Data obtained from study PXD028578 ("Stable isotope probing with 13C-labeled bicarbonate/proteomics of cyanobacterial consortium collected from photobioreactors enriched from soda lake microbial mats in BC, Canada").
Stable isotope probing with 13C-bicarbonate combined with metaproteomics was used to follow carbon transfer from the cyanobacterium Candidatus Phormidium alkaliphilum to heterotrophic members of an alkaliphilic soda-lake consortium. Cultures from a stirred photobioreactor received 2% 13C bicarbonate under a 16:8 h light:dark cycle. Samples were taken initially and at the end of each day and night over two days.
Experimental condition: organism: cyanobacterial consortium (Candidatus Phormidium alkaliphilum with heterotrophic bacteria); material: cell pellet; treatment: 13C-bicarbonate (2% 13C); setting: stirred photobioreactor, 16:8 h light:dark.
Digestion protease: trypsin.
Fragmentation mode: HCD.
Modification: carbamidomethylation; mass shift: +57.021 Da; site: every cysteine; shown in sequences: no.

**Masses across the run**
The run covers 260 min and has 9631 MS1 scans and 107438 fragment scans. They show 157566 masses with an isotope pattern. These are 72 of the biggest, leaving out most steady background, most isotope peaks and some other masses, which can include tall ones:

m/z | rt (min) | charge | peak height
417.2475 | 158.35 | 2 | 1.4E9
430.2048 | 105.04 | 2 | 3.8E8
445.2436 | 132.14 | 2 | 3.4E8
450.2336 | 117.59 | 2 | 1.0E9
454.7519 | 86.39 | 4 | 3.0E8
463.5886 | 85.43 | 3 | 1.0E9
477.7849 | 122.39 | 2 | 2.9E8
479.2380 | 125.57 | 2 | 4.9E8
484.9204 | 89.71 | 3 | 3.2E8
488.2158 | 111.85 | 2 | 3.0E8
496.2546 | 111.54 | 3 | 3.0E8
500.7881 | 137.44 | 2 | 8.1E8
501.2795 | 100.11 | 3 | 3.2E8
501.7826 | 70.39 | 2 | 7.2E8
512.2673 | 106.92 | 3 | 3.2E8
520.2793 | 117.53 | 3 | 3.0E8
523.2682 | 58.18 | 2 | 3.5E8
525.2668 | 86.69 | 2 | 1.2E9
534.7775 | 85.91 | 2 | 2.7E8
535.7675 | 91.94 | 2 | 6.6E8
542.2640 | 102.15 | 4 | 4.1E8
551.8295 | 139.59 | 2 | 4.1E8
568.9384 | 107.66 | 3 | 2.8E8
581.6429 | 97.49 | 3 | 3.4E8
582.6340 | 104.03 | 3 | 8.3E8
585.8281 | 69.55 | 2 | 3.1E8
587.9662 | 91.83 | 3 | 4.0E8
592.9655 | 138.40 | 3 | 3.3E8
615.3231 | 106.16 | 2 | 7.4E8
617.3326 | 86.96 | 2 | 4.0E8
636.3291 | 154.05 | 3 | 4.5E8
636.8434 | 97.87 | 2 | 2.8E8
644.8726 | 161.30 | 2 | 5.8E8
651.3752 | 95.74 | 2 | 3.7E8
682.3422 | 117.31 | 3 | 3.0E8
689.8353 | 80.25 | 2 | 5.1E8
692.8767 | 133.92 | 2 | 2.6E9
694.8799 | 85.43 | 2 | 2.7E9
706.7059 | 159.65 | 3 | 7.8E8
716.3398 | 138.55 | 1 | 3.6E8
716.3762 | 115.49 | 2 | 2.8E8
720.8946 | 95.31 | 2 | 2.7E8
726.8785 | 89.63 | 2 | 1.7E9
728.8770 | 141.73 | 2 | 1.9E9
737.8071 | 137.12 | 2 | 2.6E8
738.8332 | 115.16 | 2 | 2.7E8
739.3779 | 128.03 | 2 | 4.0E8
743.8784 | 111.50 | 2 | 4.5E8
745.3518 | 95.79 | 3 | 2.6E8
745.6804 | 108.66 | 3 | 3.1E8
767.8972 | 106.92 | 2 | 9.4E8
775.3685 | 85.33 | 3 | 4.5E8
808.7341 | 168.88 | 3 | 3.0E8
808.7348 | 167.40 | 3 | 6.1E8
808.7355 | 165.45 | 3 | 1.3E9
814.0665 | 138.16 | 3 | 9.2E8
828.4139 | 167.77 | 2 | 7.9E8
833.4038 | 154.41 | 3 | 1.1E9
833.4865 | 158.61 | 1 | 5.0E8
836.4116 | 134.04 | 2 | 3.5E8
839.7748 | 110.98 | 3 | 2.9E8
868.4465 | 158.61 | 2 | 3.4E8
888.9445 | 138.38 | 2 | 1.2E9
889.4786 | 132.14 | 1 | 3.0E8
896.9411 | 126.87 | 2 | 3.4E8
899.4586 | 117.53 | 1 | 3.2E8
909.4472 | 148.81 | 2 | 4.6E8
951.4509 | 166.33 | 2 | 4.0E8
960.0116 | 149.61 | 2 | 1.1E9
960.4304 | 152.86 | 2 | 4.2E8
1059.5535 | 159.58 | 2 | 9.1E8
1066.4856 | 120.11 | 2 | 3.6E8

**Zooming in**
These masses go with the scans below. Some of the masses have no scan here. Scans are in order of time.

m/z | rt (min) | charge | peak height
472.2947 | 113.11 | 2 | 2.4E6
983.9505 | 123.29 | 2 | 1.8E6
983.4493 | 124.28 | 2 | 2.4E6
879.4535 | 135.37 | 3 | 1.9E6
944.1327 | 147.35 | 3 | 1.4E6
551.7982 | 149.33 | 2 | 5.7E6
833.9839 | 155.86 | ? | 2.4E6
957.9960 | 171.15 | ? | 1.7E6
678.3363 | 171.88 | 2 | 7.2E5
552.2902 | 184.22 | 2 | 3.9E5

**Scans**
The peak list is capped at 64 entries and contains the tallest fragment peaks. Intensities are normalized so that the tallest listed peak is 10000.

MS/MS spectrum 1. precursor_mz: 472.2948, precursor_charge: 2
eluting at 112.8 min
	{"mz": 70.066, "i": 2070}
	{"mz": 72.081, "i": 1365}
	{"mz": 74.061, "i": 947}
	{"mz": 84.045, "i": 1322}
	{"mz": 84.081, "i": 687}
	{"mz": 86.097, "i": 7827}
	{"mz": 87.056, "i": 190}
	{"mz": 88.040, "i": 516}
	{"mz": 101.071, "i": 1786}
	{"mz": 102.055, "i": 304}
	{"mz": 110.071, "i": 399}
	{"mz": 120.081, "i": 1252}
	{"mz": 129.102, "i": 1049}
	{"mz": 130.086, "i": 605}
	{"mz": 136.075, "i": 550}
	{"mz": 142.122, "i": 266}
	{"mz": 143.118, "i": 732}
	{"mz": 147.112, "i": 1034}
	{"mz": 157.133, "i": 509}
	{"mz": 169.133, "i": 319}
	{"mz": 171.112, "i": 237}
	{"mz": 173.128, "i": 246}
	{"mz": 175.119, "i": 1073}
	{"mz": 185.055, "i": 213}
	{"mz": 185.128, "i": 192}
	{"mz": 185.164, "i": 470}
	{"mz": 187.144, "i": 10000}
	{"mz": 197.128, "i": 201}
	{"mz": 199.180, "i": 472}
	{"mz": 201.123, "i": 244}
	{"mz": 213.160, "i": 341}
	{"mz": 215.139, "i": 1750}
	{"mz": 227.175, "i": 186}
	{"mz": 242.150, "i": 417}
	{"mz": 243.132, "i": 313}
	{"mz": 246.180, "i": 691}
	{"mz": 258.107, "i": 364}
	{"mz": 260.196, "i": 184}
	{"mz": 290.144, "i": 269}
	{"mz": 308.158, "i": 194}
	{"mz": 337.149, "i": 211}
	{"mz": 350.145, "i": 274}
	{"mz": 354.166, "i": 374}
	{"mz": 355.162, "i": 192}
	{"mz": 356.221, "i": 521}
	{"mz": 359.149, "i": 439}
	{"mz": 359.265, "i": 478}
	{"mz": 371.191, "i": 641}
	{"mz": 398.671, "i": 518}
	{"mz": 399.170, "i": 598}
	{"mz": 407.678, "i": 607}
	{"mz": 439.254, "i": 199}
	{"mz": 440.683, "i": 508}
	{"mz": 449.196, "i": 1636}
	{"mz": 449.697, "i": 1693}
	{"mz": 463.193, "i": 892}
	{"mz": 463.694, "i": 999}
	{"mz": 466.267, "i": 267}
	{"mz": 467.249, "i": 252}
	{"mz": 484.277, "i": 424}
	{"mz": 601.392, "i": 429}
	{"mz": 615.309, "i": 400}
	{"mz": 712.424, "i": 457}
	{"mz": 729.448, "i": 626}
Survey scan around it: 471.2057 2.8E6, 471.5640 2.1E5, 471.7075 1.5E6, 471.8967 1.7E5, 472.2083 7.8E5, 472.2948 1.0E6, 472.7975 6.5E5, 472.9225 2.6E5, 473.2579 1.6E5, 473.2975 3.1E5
Assignments: y1 147.112 | y2 246.180 | y3 359.265 | y5 601.392 | y6 729.448 | b2 215.139 | y1-H2O 129.102 | y1-NH3 130.086 | y6-NH3 712.424 | y6-H2O++ 356.221 | b2-H2O 197.128 | a1 74.061 | a2 187.144 | int LV-CO 185.164 | int LL-CO 199.180 | int LV 213.160 | int LL 227.175 | int LQ 242.150 | int EL 243.132 | int QE 258.107 | int LQE 371.191 | int LQEL 484.277 | V immonium 72.081 | E-H2O immonium 84.045 | K-NH3 immonium 84.081 | L/I immonium 86.097 | Q immonium 101.071 | E immonium 102.055
Peptide candidates:
- TLQELLVK 99%

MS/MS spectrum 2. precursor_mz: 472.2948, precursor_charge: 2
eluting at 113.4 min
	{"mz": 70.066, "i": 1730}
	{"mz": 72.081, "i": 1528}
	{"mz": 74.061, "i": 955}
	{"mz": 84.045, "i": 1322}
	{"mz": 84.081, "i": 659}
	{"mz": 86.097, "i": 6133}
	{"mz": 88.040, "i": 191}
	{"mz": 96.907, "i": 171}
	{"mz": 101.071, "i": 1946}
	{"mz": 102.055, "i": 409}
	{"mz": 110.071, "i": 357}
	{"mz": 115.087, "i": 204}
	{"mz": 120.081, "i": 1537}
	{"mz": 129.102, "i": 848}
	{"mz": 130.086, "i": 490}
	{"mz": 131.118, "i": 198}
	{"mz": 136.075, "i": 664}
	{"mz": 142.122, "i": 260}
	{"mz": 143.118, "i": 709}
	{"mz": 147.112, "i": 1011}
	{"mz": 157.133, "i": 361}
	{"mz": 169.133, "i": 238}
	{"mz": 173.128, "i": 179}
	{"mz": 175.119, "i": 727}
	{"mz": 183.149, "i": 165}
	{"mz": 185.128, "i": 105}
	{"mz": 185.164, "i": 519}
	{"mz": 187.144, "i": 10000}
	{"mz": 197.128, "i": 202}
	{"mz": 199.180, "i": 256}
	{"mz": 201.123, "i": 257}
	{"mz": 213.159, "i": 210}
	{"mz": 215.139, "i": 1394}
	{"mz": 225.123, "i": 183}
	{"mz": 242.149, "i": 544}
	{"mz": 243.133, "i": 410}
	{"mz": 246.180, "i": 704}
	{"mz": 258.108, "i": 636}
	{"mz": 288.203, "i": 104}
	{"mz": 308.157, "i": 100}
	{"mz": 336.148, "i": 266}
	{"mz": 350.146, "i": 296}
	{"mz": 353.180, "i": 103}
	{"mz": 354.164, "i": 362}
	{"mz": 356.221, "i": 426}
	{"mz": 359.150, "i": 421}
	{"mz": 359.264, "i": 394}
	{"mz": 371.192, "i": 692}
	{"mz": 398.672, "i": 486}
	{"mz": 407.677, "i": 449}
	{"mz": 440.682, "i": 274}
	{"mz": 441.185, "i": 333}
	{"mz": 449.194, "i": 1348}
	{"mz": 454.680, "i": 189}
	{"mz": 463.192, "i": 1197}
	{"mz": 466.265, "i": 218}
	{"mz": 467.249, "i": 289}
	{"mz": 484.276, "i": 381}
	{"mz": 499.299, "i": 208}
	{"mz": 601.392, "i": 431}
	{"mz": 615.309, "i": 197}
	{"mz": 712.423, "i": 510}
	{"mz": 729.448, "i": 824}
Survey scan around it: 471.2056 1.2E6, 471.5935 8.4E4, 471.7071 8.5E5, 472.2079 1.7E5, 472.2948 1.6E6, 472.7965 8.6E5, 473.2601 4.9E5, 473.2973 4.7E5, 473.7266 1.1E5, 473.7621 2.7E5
Same precursor as scan 1. Recurring here: scan 1's b2, y1, y2, y3, y5 and y6.
Assignments: y1 147.112 | y2 246.180 | y3 359.264 | y5 601.392 | y6 729.448 | b2 215.139 | y1-H2O 129.102 | y1-NH3 130.086 | y6-NH3 712.423 | y6-H2O++ 356.221 | b2-H2O 197.128 | a1 74.061 | a2 187.144 | int LV-CO 185.164 | int LV 213.159 | int EL-H2O 225.123 | int LQ 242.149 | int EL 243.133 | int QE 258.108 | int LQE-H2O 353.180 | int LQE 371.192 | int LQEL 484.276 | V immonium 72.081 | E-H2O immonium 84.045 | K-NH3 immonium 84.081 | L/I immonium 86.097 | Q immonium 101.071 | E immonium 102.055
Peptide candidates:
- TLQELLVK 99%

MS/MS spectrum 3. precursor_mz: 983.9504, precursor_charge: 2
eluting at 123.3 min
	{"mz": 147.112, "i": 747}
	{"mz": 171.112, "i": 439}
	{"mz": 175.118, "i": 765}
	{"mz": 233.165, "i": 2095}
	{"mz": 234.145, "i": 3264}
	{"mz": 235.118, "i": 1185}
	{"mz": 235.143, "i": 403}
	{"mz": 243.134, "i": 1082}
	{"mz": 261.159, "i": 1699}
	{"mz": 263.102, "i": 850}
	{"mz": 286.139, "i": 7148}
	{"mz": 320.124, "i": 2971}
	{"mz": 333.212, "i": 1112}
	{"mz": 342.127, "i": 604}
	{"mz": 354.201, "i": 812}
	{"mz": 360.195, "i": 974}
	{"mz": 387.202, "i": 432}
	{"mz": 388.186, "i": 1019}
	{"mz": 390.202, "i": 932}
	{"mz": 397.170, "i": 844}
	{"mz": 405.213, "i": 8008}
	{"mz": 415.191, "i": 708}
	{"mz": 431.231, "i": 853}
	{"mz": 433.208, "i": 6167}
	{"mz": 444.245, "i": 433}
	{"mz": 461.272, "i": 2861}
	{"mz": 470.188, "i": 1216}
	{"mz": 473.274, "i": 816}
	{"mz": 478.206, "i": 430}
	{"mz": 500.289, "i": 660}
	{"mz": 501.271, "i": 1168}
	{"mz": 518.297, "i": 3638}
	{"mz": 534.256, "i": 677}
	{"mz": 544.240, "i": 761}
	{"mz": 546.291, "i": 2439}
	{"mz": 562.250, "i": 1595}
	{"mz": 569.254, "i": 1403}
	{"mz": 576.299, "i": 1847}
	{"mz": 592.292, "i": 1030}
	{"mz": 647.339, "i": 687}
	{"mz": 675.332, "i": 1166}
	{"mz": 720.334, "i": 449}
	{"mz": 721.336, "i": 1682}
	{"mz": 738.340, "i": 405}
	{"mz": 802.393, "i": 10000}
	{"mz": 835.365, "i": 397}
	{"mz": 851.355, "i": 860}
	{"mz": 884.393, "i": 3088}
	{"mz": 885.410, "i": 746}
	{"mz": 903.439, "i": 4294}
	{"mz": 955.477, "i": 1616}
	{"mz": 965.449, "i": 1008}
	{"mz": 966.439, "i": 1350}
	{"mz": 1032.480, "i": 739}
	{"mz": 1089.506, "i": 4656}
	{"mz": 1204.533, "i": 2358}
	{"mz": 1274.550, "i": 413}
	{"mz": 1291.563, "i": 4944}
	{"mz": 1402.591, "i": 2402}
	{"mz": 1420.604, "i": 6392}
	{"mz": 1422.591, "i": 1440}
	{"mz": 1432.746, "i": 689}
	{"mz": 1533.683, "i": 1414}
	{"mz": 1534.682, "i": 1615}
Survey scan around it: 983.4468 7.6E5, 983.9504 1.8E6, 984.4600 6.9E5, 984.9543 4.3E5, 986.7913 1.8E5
Assignments: y1 147.112 | y2 234.145 | y3 333.212 | y4 461.272 | y5 576.299 | y7 802.393 | y8 903.439 | y9 1032.480 | y10 1089.506 | y11 1204.533 | y12 1291.563 | y13 1420.604 | y14 1533.683 | b2 171.112 | b3 286.139 | b4 433.208 | b5 546.291 | b6 675.332 | y4-NH3 444.245 | y13-H2O 1402.591 | a4 405.213 | a5 518.297 | a6 647.339 | int FI-CO 233.165 | int IE 243.134 | int FI 261.159 | int DF 263.102 | int GDF 320.124 | int PED 342.127 | int FIE 390.202 | int PEDQ 470.188 | int PEDQV 569.254 | y14 M+1 1534.682
Peptide candidates:
- LGDFIESDGETPEDQVSK selected as M+1 99%

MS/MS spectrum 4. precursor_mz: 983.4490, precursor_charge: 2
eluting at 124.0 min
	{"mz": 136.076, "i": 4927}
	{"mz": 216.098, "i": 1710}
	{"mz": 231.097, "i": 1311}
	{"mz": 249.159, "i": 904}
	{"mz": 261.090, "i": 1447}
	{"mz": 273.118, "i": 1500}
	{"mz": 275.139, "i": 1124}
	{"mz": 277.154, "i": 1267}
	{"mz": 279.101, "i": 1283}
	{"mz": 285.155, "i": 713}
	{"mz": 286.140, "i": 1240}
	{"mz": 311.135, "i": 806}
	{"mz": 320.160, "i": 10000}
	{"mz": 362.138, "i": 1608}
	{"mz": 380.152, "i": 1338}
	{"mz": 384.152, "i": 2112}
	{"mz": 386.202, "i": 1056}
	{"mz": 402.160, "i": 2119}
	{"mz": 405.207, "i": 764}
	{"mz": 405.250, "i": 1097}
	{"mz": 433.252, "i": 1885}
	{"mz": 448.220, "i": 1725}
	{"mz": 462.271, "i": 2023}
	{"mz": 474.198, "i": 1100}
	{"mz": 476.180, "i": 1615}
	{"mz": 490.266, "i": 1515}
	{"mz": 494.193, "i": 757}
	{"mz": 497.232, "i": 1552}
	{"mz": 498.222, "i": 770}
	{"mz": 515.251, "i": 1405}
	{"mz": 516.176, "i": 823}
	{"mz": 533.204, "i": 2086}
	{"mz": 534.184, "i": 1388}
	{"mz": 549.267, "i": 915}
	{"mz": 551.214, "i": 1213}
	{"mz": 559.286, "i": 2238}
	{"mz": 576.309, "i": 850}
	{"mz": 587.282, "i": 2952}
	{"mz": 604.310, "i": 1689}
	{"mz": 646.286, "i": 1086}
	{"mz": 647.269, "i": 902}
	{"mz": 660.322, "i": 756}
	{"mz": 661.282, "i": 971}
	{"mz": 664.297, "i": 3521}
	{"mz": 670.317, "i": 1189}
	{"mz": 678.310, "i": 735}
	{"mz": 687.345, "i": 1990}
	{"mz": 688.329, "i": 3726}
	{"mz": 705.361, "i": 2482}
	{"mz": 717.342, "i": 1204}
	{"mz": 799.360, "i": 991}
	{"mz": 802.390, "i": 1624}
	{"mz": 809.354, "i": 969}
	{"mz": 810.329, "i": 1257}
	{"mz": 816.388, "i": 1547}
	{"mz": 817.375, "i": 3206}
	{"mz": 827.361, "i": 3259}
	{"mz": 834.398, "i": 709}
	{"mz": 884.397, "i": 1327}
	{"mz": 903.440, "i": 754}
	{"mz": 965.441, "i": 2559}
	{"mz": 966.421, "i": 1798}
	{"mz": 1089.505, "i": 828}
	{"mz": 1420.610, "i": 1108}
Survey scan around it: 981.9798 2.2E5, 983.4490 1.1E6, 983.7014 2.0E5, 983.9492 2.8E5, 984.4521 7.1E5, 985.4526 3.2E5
Assignments: y7 802.390 | y8 903.440 | y10 1089.505 | y12++ 646.286 | y13 1420.610 | b3 286.140
Peptide candidates:
- LGDFIESDGETPEDQVSK 90%

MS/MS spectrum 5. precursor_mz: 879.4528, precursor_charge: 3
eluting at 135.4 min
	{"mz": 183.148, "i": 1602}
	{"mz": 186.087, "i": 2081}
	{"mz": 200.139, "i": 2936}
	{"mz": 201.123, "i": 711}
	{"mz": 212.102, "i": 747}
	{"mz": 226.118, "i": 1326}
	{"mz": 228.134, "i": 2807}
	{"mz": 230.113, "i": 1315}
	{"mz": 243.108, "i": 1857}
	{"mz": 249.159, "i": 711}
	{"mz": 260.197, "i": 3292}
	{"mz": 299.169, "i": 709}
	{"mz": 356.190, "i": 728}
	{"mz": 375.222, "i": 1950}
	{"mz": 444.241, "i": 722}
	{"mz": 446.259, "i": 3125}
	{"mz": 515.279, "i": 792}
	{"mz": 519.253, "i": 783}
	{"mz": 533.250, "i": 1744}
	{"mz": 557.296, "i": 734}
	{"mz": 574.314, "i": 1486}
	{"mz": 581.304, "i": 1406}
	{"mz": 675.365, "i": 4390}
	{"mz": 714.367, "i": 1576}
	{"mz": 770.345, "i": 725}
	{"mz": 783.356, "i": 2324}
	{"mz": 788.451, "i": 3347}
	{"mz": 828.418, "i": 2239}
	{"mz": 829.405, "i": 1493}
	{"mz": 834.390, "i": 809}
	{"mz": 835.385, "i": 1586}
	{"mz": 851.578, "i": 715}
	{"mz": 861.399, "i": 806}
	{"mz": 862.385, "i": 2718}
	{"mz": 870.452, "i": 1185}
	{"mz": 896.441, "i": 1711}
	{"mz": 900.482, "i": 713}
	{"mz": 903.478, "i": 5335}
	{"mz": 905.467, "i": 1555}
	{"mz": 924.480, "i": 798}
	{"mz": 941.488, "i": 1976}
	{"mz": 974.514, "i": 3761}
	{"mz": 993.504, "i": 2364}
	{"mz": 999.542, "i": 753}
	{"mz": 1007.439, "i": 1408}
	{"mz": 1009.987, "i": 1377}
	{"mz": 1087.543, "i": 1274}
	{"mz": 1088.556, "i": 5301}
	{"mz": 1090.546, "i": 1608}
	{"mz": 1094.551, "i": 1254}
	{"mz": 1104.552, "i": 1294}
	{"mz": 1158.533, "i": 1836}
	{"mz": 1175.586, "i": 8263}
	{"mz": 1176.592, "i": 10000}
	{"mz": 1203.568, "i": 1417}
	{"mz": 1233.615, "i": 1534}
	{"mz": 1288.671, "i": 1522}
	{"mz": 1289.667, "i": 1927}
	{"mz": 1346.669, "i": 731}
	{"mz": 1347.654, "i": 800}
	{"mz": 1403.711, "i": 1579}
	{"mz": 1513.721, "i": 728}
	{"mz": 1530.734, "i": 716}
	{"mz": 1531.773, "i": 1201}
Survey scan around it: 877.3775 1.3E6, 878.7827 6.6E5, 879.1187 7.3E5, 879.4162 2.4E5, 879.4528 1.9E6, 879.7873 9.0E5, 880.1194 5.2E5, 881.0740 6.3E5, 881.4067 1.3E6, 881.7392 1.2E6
Assignments: y2 260.197 | y3 375.222 | y4 446.259 | y5 574.314 | y6 675.365 | y7 788.451 | y8 903.478 | y9 974.514 | y10 1088.556 | y11 1175.586 | y12 1288.671 | b5 515.279 | b7 714.367 | b8 828.418 | b9 941.488 | b10 1104.552 | b11++ 581.304 | b13 1346.669 | y5-NH3 557.296 | b9-NH3 924.480 | b10-NH3 1087.543 | int AN 186.087 | int NL-CO 200.139 | int LS 201.123 | int TQ-H2O 212.102 | int NL 228.134 | int TQ 230.113 | int GAN 243.108 | int ANL 299.169 | int GANL 356.190 | y11 M+1 1176.592 | y12 M+1 1289.667
Peptide candidates:
- GTKLDQANLYGANLSNADLTQADLK selected as M+2 85%
- GTKLDQANLYGAN(+0.98)LSNADLTQADLK selected as M+1 10%
Either deamidation, or the instrument picked a heavier isotope.

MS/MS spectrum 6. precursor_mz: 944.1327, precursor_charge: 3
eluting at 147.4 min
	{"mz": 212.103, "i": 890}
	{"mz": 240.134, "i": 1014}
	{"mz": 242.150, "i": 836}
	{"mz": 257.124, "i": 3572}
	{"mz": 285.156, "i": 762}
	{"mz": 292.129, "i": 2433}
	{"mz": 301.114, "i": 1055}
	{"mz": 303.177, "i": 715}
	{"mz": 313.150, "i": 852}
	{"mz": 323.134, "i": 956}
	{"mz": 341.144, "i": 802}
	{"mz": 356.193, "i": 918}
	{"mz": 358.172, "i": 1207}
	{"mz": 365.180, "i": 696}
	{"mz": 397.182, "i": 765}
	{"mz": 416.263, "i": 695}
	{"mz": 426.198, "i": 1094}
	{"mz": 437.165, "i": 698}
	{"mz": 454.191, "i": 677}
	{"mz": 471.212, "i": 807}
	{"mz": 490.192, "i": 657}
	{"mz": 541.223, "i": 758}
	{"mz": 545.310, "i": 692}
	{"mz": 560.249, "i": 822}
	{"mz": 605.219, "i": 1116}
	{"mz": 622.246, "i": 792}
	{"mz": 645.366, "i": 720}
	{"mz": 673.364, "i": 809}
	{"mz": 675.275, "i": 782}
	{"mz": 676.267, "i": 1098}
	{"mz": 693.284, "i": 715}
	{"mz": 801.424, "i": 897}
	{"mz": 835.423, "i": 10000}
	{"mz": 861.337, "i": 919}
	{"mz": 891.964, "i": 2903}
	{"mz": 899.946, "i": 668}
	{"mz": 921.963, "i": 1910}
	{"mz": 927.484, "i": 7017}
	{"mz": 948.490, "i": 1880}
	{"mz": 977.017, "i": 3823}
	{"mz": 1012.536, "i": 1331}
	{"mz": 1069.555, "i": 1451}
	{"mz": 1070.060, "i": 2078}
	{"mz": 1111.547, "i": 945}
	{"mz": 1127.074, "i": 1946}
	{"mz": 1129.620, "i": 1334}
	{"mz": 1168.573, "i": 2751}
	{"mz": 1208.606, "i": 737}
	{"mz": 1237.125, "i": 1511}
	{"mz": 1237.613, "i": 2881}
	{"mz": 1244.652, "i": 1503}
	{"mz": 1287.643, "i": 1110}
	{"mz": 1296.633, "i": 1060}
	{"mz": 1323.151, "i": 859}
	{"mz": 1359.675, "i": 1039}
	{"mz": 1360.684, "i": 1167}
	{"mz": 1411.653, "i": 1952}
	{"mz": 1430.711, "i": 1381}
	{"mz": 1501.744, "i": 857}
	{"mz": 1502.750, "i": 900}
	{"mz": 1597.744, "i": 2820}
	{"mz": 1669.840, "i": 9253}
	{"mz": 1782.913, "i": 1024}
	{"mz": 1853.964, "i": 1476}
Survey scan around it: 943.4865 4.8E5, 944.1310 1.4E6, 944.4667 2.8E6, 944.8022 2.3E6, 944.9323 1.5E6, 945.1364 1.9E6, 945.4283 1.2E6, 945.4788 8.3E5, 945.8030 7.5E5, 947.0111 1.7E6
Assignments: y5 645.366 | y9 1129.620 | y10 1244.652 | y11 1359.675 | y12 1430.711 | y13 1501.744 | y15 1669.840 | y15++ 835.423 | y16 1782.913 | y16++ 891.964 | y17 1853.964 | y17++ 927.484 | y18++ 977.017 | y19++ 1012.536 | y20++ 1069.555 | y21++ 1127.074 | y22++ 1208.606 | y24++ 1287.643 | y25++ 1323.151 | b3 257.124 | b4 358.172 | b7 693.284 | b4-NH3 341.144 | b5-H2O 397.182 | b6-H2O 560.249 | b7-H2O 675.275 | b9-NH3 861.337 | int PAA 240.134 | int AVA 242.150 | int NAV 285.156 | int DNA 301.114 | int NAVA 356.193 | int PAAAD 426.198 | int TGYD 437.165 | int PAAADD 541.223 | y20++ M+1 1070.060 | y11 M+1 1360.684 | y13 M+1 1502.750
Peptide candidates:
- GQATGYDNAVALPAAADDEEIIRENVK 99%
Apparently also in the isolation window: YQWDQGYFQQEIQR (2+), giving b2 292.129 | y2 303.177 | y3 416.263 | y5 673.364 | y6 801.424 | y7 948.490 | y8 1111.547 | y9 1168.573 | y10 1296.633 | y11 1411.653 | y12 1597.744

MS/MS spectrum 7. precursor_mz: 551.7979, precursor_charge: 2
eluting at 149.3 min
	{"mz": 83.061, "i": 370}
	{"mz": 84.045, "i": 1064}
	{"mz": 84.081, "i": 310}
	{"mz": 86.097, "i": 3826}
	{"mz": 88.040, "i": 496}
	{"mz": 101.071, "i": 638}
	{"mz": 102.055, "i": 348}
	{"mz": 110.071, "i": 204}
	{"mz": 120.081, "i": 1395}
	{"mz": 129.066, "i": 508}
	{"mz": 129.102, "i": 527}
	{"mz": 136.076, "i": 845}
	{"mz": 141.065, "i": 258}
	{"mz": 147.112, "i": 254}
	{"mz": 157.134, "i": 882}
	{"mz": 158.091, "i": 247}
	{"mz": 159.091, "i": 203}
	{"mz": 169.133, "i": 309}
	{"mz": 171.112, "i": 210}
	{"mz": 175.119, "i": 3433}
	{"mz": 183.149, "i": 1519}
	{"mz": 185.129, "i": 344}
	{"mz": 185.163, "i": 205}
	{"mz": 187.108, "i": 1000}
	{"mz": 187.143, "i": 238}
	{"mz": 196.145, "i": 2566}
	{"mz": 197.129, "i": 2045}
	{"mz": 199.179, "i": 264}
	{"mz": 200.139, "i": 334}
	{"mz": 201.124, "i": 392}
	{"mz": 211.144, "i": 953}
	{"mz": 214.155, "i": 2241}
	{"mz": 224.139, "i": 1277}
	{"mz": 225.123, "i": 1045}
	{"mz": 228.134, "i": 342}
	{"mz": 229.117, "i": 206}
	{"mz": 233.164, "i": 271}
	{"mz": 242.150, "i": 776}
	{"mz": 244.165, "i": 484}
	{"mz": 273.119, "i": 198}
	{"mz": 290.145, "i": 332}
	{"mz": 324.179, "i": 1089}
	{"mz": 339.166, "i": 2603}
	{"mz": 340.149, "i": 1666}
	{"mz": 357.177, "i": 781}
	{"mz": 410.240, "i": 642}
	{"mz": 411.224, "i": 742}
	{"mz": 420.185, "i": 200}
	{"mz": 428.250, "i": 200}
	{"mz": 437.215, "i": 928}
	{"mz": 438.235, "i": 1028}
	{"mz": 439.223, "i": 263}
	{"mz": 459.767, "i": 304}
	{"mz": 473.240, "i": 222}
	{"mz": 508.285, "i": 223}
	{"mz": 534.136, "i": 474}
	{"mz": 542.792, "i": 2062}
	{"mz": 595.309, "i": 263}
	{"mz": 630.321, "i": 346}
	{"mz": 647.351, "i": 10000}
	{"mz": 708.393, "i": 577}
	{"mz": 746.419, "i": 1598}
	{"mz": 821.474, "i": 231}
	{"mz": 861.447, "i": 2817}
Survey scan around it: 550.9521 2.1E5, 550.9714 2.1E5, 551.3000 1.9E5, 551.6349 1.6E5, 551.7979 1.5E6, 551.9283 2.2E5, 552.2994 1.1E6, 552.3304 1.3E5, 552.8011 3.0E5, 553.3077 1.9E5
Assignments: y1 175.119 | y2 290.145 | y3 437.215 | y5 647.351 | y5++ 324.179 | y6 746.419 | y7 861.447 | b2 242.150 | b3 357.177 | y1-NH3 158.091 | y2-NH3 273.119 | y3-NH3 420.185 | y5-NH3 630.321 | b2-H2O 224.139 | b2-NH3 225.123 | b3-H2O 339.166 | b3-NH3 340.149 | b4-H2O 438.235 | b4-NH3 439.223 | a1 101.071 | a2 214.155 | prec-H2O++ 542.792 | int VP-CO 169.133 | int PL-CO 183.149 | int VP 197.129 | int LD-CO 201.124 | int PL 211.144 | int LD 229.117 | int PLFD 473.240 | Q-NH3 immonium 84.045 | L/I immonium 86.097 | D immonium 88.040 | F immonium 120.081
Peptide candidates:
- QLDVPLFDR 99%

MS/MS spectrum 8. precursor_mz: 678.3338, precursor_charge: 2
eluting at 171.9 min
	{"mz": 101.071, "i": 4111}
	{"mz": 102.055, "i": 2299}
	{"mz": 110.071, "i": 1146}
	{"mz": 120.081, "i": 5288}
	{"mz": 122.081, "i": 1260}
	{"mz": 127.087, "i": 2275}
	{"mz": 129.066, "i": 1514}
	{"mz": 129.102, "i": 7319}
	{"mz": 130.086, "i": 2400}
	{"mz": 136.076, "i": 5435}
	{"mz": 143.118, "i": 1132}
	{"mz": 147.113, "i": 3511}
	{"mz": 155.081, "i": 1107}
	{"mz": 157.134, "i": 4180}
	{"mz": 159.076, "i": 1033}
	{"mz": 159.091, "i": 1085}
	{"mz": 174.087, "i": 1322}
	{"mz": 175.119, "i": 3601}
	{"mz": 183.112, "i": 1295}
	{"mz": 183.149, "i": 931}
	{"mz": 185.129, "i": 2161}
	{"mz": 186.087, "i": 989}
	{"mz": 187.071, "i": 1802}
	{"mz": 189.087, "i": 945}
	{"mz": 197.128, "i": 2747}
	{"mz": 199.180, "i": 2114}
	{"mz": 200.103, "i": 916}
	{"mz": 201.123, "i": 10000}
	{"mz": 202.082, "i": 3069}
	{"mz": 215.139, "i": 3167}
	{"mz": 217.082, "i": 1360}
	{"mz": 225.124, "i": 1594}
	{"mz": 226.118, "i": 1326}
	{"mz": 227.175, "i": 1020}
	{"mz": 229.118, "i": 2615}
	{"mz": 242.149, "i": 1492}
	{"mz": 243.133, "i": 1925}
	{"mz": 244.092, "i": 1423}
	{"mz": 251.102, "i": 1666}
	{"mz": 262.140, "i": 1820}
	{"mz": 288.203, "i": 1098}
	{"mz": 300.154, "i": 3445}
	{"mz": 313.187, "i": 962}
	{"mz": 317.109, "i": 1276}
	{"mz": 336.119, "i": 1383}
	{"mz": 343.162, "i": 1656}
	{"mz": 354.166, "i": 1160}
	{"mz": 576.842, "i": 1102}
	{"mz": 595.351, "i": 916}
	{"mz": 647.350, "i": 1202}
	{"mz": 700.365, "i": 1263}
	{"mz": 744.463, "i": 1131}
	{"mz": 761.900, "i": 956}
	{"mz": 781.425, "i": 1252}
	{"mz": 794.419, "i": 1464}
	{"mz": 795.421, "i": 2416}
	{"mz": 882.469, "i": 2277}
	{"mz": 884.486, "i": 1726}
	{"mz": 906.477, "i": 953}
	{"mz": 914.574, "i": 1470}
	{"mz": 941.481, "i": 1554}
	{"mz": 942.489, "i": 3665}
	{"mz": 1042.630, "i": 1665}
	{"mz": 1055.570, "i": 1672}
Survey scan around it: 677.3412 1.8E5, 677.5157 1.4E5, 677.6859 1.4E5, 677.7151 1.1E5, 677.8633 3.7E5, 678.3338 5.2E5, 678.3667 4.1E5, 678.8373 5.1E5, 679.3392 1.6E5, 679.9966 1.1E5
Assignments: y1 147.113 | y5 595.351 | y6 781.425 | y7 882.469 | b2 229.118 | b3 343.162 | y1-H2O 129.102 | y1-NH3 130.086 | a2 201.123 | Y immonium 136.076 | W immonium 159.091
Peptide candidates:
- DLNMTWYSVVK 99%
Apparently also in the isolation window: DAIIFFTATGAAR (2+), giving y1 175.119 | b2 187.071 | b3 300.154 | y7 647.350 | y8 794.419 | y9 941.481

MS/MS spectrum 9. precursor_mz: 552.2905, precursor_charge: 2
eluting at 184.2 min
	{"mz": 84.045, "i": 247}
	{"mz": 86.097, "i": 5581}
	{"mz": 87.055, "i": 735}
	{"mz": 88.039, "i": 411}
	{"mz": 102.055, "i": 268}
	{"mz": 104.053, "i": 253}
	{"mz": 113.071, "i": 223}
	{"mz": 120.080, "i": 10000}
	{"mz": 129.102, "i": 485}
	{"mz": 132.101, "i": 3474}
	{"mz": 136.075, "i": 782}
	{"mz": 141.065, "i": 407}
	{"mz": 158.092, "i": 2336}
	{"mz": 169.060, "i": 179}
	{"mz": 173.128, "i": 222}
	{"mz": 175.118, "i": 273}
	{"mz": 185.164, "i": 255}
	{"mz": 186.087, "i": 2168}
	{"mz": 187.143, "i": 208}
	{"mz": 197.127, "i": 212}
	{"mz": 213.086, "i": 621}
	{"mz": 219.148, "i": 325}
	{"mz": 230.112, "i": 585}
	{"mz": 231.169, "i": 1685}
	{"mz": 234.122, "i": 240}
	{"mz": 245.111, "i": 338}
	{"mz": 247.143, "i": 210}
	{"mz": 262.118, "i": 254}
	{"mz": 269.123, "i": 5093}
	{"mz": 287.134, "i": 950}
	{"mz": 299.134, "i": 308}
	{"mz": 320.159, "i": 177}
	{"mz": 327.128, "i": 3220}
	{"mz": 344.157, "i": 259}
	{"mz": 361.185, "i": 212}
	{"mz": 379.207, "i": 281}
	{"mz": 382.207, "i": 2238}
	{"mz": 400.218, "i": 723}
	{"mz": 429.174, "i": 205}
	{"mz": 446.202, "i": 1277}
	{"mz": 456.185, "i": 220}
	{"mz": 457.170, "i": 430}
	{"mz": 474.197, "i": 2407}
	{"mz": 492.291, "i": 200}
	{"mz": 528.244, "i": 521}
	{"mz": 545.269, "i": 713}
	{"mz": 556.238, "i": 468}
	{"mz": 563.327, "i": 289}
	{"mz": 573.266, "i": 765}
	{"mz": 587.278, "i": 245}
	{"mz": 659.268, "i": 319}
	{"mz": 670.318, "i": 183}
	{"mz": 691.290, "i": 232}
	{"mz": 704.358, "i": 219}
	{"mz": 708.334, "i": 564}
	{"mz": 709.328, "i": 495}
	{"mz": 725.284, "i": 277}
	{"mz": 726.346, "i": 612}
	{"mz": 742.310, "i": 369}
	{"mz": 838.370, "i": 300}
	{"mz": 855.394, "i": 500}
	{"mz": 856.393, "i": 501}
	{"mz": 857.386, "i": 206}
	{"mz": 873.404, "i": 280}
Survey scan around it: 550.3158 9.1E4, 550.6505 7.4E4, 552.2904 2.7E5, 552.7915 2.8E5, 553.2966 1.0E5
Assignments: y1 132.101 | y2 231.169 | y6 704.358 | b2 186.087 | b3 287.134 | b4 400.218 | b7 726.346 | b8 873.404 | b2-NH3 169.060 | b3-H2O 269.123 | b4-H2O 382.207 | b7-H2O 708.334 | b8-H2O 855.394 | a1 87.055 | a2 158.092 | int PD 213.086 | int FV-CO 219.148 | int NF-CO 234.122 | int FV 247.143 | int NF 262.118 | int PDN 327.128 | int NFV 361.185 | int PDNF 474.197 | int PDNFV 573.266 | L/I immonium 86.097 | D immonium 88.039 | F immonium 120.080 | b8-H2O M+1 856.393
Peptide candidates:
- NATIPDNFVI 99%

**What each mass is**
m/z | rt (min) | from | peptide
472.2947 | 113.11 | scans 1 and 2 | TLQELLVK
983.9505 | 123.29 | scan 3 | LGDFIESDGETPEDQVSK selected as M+1
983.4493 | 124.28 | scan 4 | LGDFIESDGETPEDQVSK
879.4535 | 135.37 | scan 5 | GTKLDQANLYGANLSNADLTQADLK selected as M+2
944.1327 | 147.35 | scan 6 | GQATGYDNAVALPAAADDEEIIRENVK
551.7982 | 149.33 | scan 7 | QLDVPLFDR
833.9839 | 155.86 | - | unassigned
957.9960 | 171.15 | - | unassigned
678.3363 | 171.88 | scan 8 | DLNMTWYSVVK
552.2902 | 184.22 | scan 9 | NATIPDNFVI